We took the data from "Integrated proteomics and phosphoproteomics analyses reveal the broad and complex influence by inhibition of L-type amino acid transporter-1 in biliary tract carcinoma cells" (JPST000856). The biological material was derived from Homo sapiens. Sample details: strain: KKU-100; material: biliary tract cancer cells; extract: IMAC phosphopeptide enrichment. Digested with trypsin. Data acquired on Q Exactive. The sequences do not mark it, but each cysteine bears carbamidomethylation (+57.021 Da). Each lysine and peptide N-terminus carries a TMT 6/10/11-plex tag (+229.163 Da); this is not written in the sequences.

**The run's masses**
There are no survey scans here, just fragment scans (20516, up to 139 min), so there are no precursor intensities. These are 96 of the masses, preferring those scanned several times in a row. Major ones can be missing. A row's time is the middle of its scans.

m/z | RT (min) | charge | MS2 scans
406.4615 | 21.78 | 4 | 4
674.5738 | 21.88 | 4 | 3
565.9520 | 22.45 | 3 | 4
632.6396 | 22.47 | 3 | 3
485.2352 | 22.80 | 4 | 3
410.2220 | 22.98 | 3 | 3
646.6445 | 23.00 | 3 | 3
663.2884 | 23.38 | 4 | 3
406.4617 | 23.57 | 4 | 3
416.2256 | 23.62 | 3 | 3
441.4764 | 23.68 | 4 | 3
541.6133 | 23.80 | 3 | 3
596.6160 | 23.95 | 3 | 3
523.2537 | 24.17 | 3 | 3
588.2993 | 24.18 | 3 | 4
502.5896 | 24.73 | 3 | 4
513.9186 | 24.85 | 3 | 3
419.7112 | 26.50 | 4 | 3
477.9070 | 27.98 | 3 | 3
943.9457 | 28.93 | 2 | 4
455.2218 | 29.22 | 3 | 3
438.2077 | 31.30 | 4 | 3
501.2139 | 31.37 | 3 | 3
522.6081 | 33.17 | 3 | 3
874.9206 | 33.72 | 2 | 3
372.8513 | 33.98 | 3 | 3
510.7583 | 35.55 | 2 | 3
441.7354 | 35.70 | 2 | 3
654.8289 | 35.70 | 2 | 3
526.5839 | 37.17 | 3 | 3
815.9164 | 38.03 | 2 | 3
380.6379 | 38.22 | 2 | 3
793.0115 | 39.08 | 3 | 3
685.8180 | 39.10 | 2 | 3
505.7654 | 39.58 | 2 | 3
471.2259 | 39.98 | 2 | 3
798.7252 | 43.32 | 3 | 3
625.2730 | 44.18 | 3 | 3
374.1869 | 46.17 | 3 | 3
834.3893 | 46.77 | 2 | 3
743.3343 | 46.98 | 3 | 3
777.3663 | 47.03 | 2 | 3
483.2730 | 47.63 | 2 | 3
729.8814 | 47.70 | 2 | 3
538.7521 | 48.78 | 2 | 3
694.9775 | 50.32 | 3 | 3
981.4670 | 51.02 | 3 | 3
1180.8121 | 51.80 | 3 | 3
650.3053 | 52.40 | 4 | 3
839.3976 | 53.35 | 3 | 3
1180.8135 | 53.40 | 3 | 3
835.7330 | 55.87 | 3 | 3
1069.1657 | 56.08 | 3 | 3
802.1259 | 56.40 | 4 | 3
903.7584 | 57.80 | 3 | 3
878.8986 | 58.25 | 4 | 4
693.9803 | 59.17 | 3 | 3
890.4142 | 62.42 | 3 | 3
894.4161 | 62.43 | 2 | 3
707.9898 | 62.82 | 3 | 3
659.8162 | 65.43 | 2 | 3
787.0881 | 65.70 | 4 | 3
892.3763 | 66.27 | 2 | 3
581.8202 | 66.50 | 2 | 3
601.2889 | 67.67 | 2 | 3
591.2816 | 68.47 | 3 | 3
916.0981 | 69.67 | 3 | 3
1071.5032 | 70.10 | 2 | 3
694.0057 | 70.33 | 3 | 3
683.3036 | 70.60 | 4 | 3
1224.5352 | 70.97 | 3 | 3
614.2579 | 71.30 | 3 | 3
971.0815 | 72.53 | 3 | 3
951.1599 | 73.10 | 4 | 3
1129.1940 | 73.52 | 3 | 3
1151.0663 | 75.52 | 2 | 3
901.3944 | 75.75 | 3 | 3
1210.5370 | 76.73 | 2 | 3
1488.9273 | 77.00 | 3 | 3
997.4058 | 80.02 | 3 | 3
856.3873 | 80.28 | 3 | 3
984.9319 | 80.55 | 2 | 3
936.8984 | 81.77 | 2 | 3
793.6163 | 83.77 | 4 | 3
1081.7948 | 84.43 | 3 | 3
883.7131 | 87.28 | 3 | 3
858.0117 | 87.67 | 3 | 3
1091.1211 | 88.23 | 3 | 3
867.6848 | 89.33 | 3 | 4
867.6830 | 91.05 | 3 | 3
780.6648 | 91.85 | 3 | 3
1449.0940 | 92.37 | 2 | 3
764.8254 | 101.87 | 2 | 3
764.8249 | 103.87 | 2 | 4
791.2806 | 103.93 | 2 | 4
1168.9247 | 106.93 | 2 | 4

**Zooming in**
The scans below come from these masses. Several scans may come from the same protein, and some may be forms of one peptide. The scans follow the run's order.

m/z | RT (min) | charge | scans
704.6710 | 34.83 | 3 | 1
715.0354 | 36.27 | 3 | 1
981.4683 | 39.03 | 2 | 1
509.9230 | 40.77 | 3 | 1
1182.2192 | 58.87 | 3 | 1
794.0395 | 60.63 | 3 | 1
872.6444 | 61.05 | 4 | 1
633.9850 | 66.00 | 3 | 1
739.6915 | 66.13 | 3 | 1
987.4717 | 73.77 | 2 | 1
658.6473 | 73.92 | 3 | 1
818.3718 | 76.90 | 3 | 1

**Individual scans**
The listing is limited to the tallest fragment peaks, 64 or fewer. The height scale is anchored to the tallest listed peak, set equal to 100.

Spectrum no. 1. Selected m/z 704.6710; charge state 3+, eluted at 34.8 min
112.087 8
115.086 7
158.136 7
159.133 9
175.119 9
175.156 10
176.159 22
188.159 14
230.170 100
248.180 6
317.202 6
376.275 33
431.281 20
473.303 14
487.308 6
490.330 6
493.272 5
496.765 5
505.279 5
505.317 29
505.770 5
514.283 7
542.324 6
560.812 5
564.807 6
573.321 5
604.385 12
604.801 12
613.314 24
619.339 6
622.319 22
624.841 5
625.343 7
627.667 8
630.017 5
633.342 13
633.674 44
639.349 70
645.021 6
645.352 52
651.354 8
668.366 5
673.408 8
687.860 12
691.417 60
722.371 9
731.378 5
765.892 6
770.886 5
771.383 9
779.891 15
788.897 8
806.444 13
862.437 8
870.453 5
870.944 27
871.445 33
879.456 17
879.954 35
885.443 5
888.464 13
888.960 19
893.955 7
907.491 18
Peptide: SRS[+79.9663]GSQGRTDS[+79.9663]VEK
P(correct): 80%
Also possible: SRSGS[+79.9663]QGRTDS[+79.9663]VEK, 10%; SRS[+79.9663]GS[+79.9663]QGRTDSVEK, 5%
The site of the modification is ambiguous.
Source protein: Pre-mRNA-splicing factor 38B (PRPF38B, Q5VTL8)
Ions assigned under the best match: 230.170 = tag ion, 376.275 = y1, 505.317 = y2, 622.319 = b10-H3PO4²⁺, 473.303 = b2, 604.385 = y3, 687.860 = y11-H3PO4²⁺, 771.383 = y4, 112.087 = R-NH3 immonium, 673.408 = y4-H3PO4, 514.283 = b8-H3PO4²⁺, 542.324 = b3-H3PO4, 487.308 = y2-H2O, 564.807 = b9-H3PO4²⁺, 317.202 = b1

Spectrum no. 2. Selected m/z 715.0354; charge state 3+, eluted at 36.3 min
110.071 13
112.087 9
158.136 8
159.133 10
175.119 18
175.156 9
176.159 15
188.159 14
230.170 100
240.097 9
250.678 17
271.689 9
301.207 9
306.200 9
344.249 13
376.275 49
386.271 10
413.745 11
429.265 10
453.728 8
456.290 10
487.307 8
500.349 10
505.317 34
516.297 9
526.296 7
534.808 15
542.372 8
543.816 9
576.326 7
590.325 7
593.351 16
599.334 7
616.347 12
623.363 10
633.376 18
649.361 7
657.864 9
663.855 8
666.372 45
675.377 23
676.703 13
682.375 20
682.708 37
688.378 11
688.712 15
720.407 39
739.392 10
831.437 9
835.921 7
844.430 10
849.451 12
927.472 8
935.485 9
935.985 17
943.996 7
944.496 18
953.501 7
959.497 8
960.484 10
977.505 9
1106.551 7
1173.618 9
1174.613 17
Peptide: RRS[+79.9663]QSIEQESQEK
P(correct): 80%
Also possible: RRSQS[+79.9663]IEQESQEK, 15%
The site of the modification is ambiguous.
Source protein: Pre-mRNA-splicing factor 38B (PRPF38B, Q5VTL8)
Ions assigned under the best match: 230.170 = tag ion, 376.275 = y1, 720.407 = y4, 682.708 = prec-H3PO4³⁺ 13C, 505.317 = y2, 682.375 = prec-H3PO4³⁺, 633.376 = y3, 534.808 = b7-H3PO4²⁺, 849.451 = y5, 616.347 = y3-NH3, 413.745 = b5-H3PO4²⁺, 386.271 = b1, 960.484 = y6-NH3, 831.437 = y5-H2O, 306.200 = b3-H3PO4²⁺, 112.087 = R-NH3 immonium, 977.505 = y6, 271.689 = b2²⁺, 487.307 = y2-H2O, 453.728 = b5-H2O²⁺, 959.497 = y6-H2O, 542.372 = b2, 1106.551 = y7

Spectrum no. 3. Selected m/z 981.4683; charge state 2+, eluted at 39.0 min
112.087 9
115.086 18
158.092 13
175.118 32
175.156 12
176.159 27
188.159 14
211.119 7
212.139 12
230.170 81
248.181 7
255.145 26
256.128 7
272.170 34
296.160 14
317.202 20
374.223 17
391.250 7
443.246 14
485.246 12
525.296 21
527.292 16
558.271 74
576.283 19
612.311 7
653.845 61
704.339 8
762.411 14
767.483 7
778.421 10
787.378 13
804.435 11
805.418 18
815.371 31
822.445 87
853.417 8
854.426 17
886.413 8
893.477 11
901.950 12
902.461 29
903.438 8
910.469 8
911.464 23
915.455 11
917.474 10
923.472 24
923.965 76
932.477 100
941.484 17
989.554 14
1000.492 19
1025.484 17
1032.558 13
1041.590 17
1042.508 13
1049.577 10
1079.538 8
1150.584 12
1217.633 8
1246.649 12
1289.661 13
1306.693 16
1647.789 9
Peptide: SGS[+79.9663]DAGEARPPTPASPR
P(correct): 98%
Source protein: Signal-induced proliferation-associated protein 1 (SIPA1, Q96FS4)
Ions assigned: 932.477 = prec-H3PO4²⁺, 822.445 = y8, 230.170 = tag ion, 558.271 = b4-H3PO4, 653.845 = y13²⁺, 272.170 = y2, 175.118 = y1, 815.371 = b7-H3PO4, 255.145 = y2-NH3, 525.296 = y10²⁺, 317.202 = b1, 805.418 = y8-NH3, 374.223 = b2, 1306.693 = y13, 527.292 = y5, 443.246 = b3-H3PO4, 296.160 = internal PPT, 1042.508 = b9-H3PO4, 158.092 = y1-NH3, 1032.558 = y10-NH3, 1289.661 = y13-NH3, 804.435 = y8-H2O, 1049.577 = y10, 112.087 = R-NH3 immonium, 886.413 = b8-H3PO4, 1217.633 = y12-H2O, 256.128 = internal PAS

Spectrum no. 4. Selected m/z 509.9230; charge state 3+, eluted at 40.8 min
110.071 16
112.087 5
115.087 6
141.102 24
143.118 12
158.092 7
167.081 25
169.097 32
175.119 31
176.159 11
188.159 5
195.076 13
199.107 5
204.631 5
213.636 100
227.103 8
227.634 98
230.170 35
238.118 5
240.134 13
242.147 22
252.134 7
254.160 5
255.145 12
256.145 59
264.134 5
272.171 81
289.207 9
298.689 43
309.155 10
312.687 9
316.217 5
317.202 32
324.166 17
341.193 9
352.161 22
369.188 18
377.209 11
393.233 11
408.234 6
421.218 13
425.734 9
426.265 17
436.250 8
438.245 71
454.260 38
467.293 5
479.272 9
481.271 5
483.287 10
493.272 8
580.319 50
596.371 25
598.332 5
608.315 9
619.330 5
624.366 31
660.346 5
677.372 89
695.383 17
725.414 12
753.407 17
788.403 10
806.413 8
Peptide: SHGLEPAAPS[+79.9663]PR
P(correct): 99%
Source protein: Proline-rich protein 12 (PRR12, Q9ULL5)
Ions assigned: 227.634 = b2²⁺, 677.372 = y7-H3PO4, 272.171 = y2, 438.245 = y4-H3PO4, 256.145 = b3²⁺, 580.319 = y6-H3PO4, 454.260 = b2, 230.170 = tag ion, 169.097 = internal PA, 317.202 = b1, 175.119 = y1, 624.366 = b4, 596.371 = a4, 141.102 = internal PA-CO, 426.265 = a2, 753.407 = b5, 110.071 = H immonium, 240.134 = internal PAA, 255.145 = y2-NH3, 725.414 = a5, 377.209 = b5²⁺, 483.287 = a3, 289.207 = a1, 312.687 = b4²⁺, 425.734 = b6²⁺, 341.193 = y3-H3PO4, 227.103 = internal EP, 436.250 = b2-H2O, 806.413 = y8-H3PO4, 493.272 = b3-H2O, 158.092 = y1-NH3, 254.160 = y2-H2O, 112.087 = R-NH3 immonium, 199.107 = internal EP-CO

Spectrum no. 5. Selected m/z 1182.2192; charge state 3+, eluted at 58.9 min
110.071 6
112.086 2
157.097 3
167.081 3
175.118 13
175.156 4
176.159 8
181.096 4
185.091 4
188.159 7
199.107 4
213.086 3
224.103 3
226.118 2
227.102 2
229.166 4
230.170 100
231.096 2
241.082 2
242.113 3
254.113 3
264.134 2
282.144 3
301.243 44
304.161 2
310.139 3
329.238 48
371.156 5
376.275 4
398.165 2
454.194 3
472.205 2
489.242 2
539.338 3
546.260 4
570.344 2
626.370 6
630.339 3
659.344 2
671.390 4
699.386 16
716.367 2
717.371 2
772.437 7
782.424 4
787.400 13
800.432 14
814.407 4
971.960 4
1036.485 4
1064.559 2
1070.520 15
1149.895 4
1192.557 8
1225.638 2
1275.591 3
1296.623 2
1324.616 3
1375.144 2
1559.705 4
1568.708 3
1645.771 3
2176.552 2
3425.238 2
Peptide: VPSGETPPS[+79.9663]PSQEGEEGSGLSRPGEAGLGGQER
P(correct): 98%
Source protein: Zinc finger protein 219 (ZNF219, Q9P2Y4)
Ions assigned: 230.170 = tag ion, 329.238 = b1, 301.243 = a1, 699.386 = b5, 1070.520 = y11, 800.432 = b6, 175.118 = y1, 787.400 = y8, 1192.557 = y24²⁺, 772.437 = a6, 371.156 = internal PSGE, 1559.705 = y32-H3PO4²⁺, 671.390 = a5, 814.407 = y17²⁺, 782.424 = b6-H2O, 181.096 = internal TP-H2O, 199.107 = internal TP, 185.091 = internal PS, 971.960 = y20²⁺, 546.260 = y5, 1036.485 = y21²⁺, 213.086 = internal ET-H2O, 157.097 = internal PS-CO, 1275.591 = y26-H3PO4²⁺, 167.081 = internal PS-H2O, 242.113 = internal PSG, 224.103 = internal PSG-H2O, 231.096 = internal ET, 472.205 = internal PSGET, 570.344 = b4, 304.161 = y2, 112.086 = R-NH3 immonium, 1296.623 = y13-NH3, 659.344 = y6, 489.242 = y4, 716.367 = y7

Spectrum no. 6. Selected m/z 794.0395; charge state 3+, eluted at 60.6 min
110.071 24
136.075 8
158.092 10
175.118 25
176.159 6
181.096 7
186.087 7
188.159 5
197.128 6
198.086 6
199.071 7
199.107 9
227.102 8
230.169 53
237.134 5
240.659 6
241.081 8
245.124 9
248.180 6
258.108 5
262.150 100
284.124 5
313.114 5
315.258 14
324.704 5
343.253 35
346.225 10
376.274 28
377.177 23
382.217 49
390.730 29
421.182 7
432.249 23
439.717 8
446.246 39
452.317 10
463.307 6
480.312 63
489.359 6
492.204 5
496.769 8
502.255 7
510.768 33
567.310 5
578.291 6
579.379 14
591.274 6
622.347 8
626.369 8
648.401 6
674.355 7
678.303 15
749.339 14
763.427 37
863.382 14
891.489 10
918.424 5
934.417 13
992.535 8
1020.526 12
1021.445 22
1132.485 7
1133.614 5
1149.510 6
Peptide: IHVS[+79.9663]DQELQSANASVDDSR
P(correct): 99%
Source protein: Ubiquitin-like modifier-activating enzyme 1 (UBA1, P22314)
Ions assigned: 262.150 = y2, 480.312 = b2, 230.169 = tag ion, 382.217 = b5-H3PO4²⁺, 446.246 = b6-H3PO4²⁺, 763.427 = b5-H3PO4, 343.253 = b1, 510.768 = b7-H3PO4²⁺, 175.118 = y1, 110.071 = H immonium, 377.177 = y3, 1021.445 = y10, 678.303 = y6, 863.382 = y8, 749.339 = y7, 579.379 = b3, 315.258 = a1, 934.417 = y9, 1020.526 = b7-H3PO4, 158.092 = y1-NH3, 452.317 = a2, 891.489 = b6-H3PO4, 245.124 = y2-NH3, 186.087 = internal AN, 1132.485 = y11-NH3, 240.659 = b2²⁺, 591.274 = y5, 1149.510 = y11, 648.401 = b4-H3PO4, 258.108 = internal QE, 492.204 = y4, 237.134 = internal HV, 324.704 = b4-H3PO4²⁺, 567.310 = b8-H3PO4²⁺, 1133.614 = b8-H3PO4

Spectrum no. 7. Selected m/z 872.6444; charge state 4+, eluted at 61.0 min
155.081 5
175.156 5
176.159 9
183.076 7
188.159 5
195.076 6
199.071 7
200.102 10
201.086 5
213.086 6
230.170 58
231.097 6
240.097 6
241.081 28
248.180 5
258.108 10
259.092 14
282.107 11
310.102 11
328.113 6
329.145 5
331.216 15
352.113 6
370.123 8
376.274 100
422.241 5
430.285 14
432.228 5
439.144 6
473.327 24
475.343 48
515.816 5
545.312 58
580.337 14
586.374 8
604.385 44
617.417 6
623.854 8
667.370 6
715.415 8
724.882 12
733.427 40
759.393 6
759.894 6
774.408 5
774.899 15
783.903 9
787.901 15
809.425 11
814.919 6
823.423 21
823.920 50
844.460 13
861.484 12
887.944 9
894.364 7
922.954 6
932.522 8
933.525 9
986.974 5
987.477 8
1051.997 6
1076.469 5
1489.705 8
Peptide: TVN[+0.9840]GKAES[+79.9663]S[+79.9663]DSGAESEEEEAQEEVK
P(correct): 90%
Source protein: Acyl-CoA-binding domain-containing protein 5 (ACBD5, Q5T8D3)
Ions assigned: 376.274 = y1, 230.170 = tag ion, 545.312 = b3, 475.343 = y2, 604.385 = y3, 733.427 = y4, 241.081 = internal EE-H2O, 331.216 = b1, 430.285 = b2, 580.337 = b7²⁺, 259.092 = internal EE, 844.460 = y5-NH3, 861.484 = y5, 200.102 = internal AQ, 258.108 = internal QE, 933.525 = y6 13C, 715.415 = y4-H2O, 932.522 = y6, 586.374 = y3-H2O, 183.076 = internal AE-H2O, 231.097 = internal EE-CO, 240.097 = internal QE-H2O, 515.816 = b6²⁺, 201.086 = internal AE, 422.241 = y5-H2O²⁺, 329.145 = internal EAQ

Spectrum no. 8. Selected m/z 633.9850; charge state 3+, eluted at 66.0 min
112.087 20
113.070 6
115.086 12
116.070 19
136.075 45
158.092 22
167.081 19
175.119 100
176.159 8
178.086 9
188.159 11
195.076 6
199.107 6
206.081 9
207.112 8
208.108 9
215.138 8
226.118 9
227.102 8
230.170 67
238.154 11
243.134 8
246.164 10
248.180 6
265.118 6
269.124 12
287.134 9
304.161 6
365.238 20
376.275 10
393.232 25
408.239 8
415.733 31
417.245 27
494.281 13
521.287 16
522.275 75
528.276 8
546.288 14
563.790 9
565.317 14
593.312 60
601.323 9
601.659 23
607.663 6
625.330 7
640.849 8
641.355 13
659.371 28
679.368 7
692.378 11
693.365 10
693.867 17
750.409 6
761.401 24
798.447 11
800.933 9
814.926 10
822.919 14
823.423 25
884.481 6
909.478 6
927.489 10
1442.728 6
Peptide: YEAVS[+79.9663]PERLELER
P(correct): 99%
Source protein: Mastermind-like protein 1 (MAML1, Q92585)
Ions assigned: 175.119 = y1, 522.275 = b2, 230.170 = tag ion, 593.312 = b3, 136.075 = Y immonium, 659.371 = y5, 417.245 = y3, 393.232 = b1, 761.401 = b5-H3PO4, 158.092 = y1-NH3, 112.087 = R-NH3 immonium, 365.238 = a1, 693.867 = b10-H3PO4²⁺ 13C, 521.287 = y8²⁺, 565.317 = a3, 546.288 = y4, 494.281 = a2, 641.355 = y5-H2O, 692.378 = b4, 798.447 = y6-NH3, 927.489 = y7-NH3, 693.365 = b10-H3PO4²⁺, 601.323 = prec-H3PO4³⁺, 287.134 = y2-NH3, 215.138 = internal LE-CO, 408.239 = y6²⁺, 243.134 = internal LE, 528.276 = y4-H2O, 227.102 = internal PE, 640.849 = y11-H3PO4²⁺, 625.330 = internal PERLE, 304.161 = y2, 199.107 = internal PE-CO

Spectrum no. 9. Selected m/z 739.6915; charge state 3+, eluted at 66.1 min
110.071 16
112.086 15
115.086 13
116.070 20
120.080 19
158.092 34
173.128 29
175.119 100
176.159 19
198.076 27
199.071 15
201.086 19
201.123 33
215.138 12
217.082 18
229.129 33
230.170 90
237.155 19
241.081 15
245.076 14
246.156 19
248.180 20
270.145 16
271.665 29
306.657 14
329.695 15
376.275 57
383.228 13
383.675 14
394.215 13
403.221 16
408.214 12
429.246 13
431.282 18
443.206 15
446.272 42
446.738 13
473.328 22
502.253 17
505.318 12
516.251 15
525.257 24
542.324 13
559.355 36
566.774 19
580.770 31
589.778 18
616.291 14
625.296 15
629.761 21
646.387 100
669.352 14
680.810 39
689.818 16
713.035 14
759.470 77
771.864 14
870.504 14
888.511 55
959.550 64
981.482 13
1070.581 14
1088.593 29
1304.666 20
Peptide: SRS[+79.9663]GSESEEAELSLSLAR
P(correct): 80%
Also possible: S[+79.9663]RSGSESEEAELSLSLAR, 10%; SRSGS[+79.9663]ESEEAELSLSLAR, 5%
The site of the modification is ambiguous.
Source protein: LysM and putative peptidoglycan-binding domain-containing protein 2 (LYSMD2, Q8IV50)
Ions assigned under the best match: 646.387 = y6, 175.119 = y1, 230.170 = tag ion, 759.470 = y7, 959.550 = y9, 888.511 = y8, 446.272 = y4, 680.810 = b11-H3PO4²⁺, 559.355 = y5, 158.092 = y1-NH3, 229.129 = y2-NH3, 201.123 = internal LS, 580.770 = b9-H3PO4²⁺, 173.128 = internal LS-CO, 1088.593 = y10, 271.665 = b3-H3PO4²⁺, 629.761 = b9²⁺, 1304.666 = y12, 201.086 = internal EA, 246.156 = y2, 237.155 = b2²⁺, 217.082 = internal SE, 199.071 = internal SE-H2O, 112.086 = R-NH3 immonium, 516.251 = b8-H3PO4²⁺, 383.675 = b5-H2O²⁺, 616.291 = b10-H3PO4²⁺, 1070.581 = y10-H2O, 870.504 = y8-H2O, 542.324 = b3-H3PO4, 429.246 = y4-NH3, 408.214 = b6-H3PO4²⁺

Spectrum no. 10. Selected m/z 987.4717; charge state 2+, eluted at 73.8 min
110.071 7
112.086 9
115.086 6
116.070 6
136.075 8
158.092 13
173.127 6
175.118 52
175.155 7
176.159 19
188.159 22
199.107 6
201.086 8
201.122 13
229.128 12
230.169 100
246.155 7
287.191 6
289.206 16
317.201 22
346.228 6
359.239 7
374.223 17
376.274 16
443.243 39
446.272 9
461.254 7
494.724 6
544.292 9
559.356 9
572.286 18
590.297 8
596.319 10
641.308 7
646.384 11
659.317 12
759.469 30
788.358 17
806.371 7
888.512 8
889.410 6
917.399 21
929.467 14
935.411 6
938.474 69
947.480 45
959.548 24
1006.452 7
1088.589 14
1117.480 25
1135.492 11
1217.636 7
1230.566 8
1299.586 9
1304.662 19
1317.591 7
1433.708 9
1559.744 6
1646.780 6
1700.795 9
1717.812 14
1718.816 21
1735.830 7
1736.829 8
Peptide: SGS[+79.9663]ESEEAELSLSLAR
P(correct): 75%
Also possible: SGSES[+79.9663]EEAELSLSLAR, 25%
The site of the modification is ambiguous.
Source protein: LysM and putative peptidoglycan-binding domain-containing protein 2 (LYSMD2, Q8IV50)
Ions assigned under the best match: 230.169 = tag ion, 938.474 = prec-H3PO4²⁺, 175.118 = y1, 443.243 = b3-H3PO4, 759.469 = y7, 1117.480 = b9-H3PO4, 959.548 = y9, 317.201 = b1, 917.399 = b7-H3PO4, 1304.662 = y12, 572.286 = b4-H3PO4, 788.358 = b6-H3PO4, 374.223 = b2, 289.206 = a1, 1088.589 = y10, 158.092 = y1-NH3, 201.122 = internal LS, 659.317 = b5-H3PO4, 229.128 = y2-NH3, 646.384 = y6, 446.272 = y4, 1433.708 = y13, 112.086 = R-NH3 immonium, 559.356 = y5, 201.086 = internal EA, 1230.566 = b10-H3PO4, 888.512 = y8, 246.155 = y2, 1217.636 = y11, 359.239 = y3, 1317.591 = b11-H3PO4, 1559.744 = y15-H3PO4, 173.127 = internal LS-CO, 346.228 = a2

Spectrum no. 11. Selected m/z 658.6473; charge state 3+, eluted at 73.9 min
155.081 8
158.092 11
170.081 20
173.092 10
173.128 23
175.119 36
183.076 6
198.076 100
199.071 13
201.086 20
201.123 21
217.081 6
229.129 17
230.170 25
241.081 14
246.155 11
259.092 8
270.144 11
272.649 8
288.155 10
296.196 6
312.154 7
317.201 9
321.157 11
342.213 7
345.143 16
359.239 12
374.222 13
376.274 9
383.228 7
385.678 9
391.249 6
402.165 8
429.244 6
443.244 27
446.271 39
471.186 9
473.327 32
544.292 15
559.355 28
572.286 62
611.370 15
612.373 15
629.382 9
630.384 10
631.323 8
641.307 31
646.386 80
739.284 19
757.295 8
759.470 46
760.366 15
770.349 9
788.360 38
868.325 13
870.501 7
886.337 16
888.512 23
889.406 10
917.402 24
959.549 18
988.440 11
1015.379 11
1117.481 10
Peptide: SGS[+79.9663]ESEEAELSLSLAR
P(correct): 99%
Source protein: LysM and putative peptidoglycan-binding domain-containing protein 2 (LYSMD2, Q8IV50)
Ions assigned: 646.386 = y6, 572.286 = b4-H3PO4, 759.470 = y7, 446.271 = y4, 788.360 = b6-H3PO4, 175.119 = y1, 559.355 = y5, 443.244 = b3-H3PO4, 230.170 = tag ion, 917.402 = b7-H3PO4, 173.128 = internal LS-CO, 888.512 = y8, 201.123 = internal LS, 201.086 = internal EA, 739.284 = b5-H2O, 959.549 = y9, 229.129 = y2-NH3, 886.337 = b6, 241.081 = internal EE-H2O, 199.071 = internal ES-H2O, 374.222 = b2, 868.325 = b6-H2O, 359.239 = y3, 1015.379 = b7, 988.440 = b8-H3PO4, 246.155 = y2, 158.092 = y1-NH3, 270.144 = internal SLS-H2O, 288.155 = internal SLS, 1117.481 = b9-H3PO4, 173.092 = internal EA-CO, 317.201 = b1, 757.295 = b5, 259.092 = internal EE, 342.213 = y3-NH3, 870.501 = y8-H2O, 217.081 = internal ES, 429.244 = y4-NH3, 183.076 = internal EA-H2O

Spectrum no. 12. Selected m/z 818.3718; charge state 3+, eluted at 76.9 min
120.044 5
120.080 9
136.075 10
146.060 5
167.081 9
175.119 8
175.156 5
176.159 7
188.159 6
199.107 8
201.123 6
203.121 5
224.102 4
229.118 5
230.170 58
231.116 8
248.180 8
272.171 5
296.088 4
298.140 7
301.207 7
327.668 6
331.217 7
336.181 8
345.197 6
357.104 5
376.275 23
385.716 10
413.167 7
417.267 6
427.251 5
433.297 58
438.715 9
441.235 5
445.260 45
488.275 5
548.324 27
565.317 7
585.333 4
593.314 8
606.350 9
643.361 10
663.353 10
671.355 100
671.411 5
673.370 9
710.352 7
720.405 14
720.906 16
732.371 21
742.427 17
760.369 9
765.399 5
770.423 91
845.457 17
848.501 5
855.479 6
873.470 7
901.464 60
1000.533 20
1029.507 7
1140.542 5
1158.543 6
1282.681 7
Peptide: TNPEVMVVES[+79.9663]DLS[+79.9663]DDGK
P(correct): 99%
Source protein: Cell division cycle-associated 7-like protein (CDCA7L, Q96GN5)
Ions assigned: 671.355 = b4, 770.423 = b5, 901.464 = b6, 433.297 = y2, 230.170 = tag ion, 445.260 = b2, 548.324 = y3, 376.275 = y1, 732.371 = y5-H3PO4, 1000.533 = b7, 845.457 = y6-H3PO4, 742.427 = a5, 663.353 = y4, 643.361 = a4, 231.116 = internal VM, 331.217 = b1, 873.470 = a6, 201.123 = internal EV-CO, 417.267 = a2, 203.121 = internal VM-CO, 229.118 = internal EV, 427.251 = b2-H2O

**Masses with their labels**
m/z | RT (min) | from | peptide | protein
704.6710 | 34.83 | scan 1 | SRS[+79.9663]GSQGRTDS[+79.9663]VEK (site uncertain) | PRPF38B
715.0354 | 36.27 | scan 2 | RRS[+79.9663]QSIEQESQEK (site uncertain) | PRPF38B
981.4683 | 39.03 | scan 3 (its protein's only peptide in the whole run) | SGS[+79.9663]DAGEARPPTPASPR | SIPA1 (rests on one peptide)
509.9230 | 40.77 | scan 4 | SHGLEPAAPS[+79.9663]PR | PRR12
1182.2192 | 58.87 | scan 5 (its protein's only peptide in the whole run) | VPSGETPPS[+79.9663]PSQEGEEGSGLSRPGEAGLGGQER | ZNF219 (rests on one peptide)
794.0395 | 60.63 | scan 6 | IHVS[+79.9663]DQELQSANASVDDSR | UBA1
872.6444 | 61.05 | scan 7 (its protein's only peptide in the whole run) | TVN[+0.9840]GKAES[+79.9663]S[+79.9663]DSGAESEEEEAQEEVK | ACBD5 (rests on one peptide)
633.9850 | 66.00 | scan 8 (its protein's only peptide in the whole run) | YEAVS[+79.9663]PERLELER | MAML1 (rests on one peptide)
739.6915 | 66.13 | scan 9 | SRS[+79.9663]GSESEEAELSLSLAR (site uncertain) | LYSMD2
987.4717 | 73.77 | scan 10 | SGS[+79.9663]ESEEAELSLSLAR (site uncertain) | LYSMD2
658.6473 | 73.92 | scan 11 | SGS[+79.9663]ESEEAELSLSLAR | LYSMD2
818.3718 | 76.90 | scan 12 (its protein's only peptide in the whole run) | TNPEVMVVES[+79.9663]DLS[+79.9663]DDGK | CDCA7L (rests on one peptide)

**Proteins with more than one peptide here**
- Scans 1 and 2: 2 peptides of Pre-mRNA-splicing factor 38B (PRPF38B, Q5VTL8). These scans cover residues 471-484 and 525-537 of its 546 residues.
- Scans 9, 10 and 11: 2 peptides of LysM and putative peptidoglycan-binding domain-containing protein 2 (LYSMD2, Q8IV50). These scans cover residues 29-46 of its 215 residues.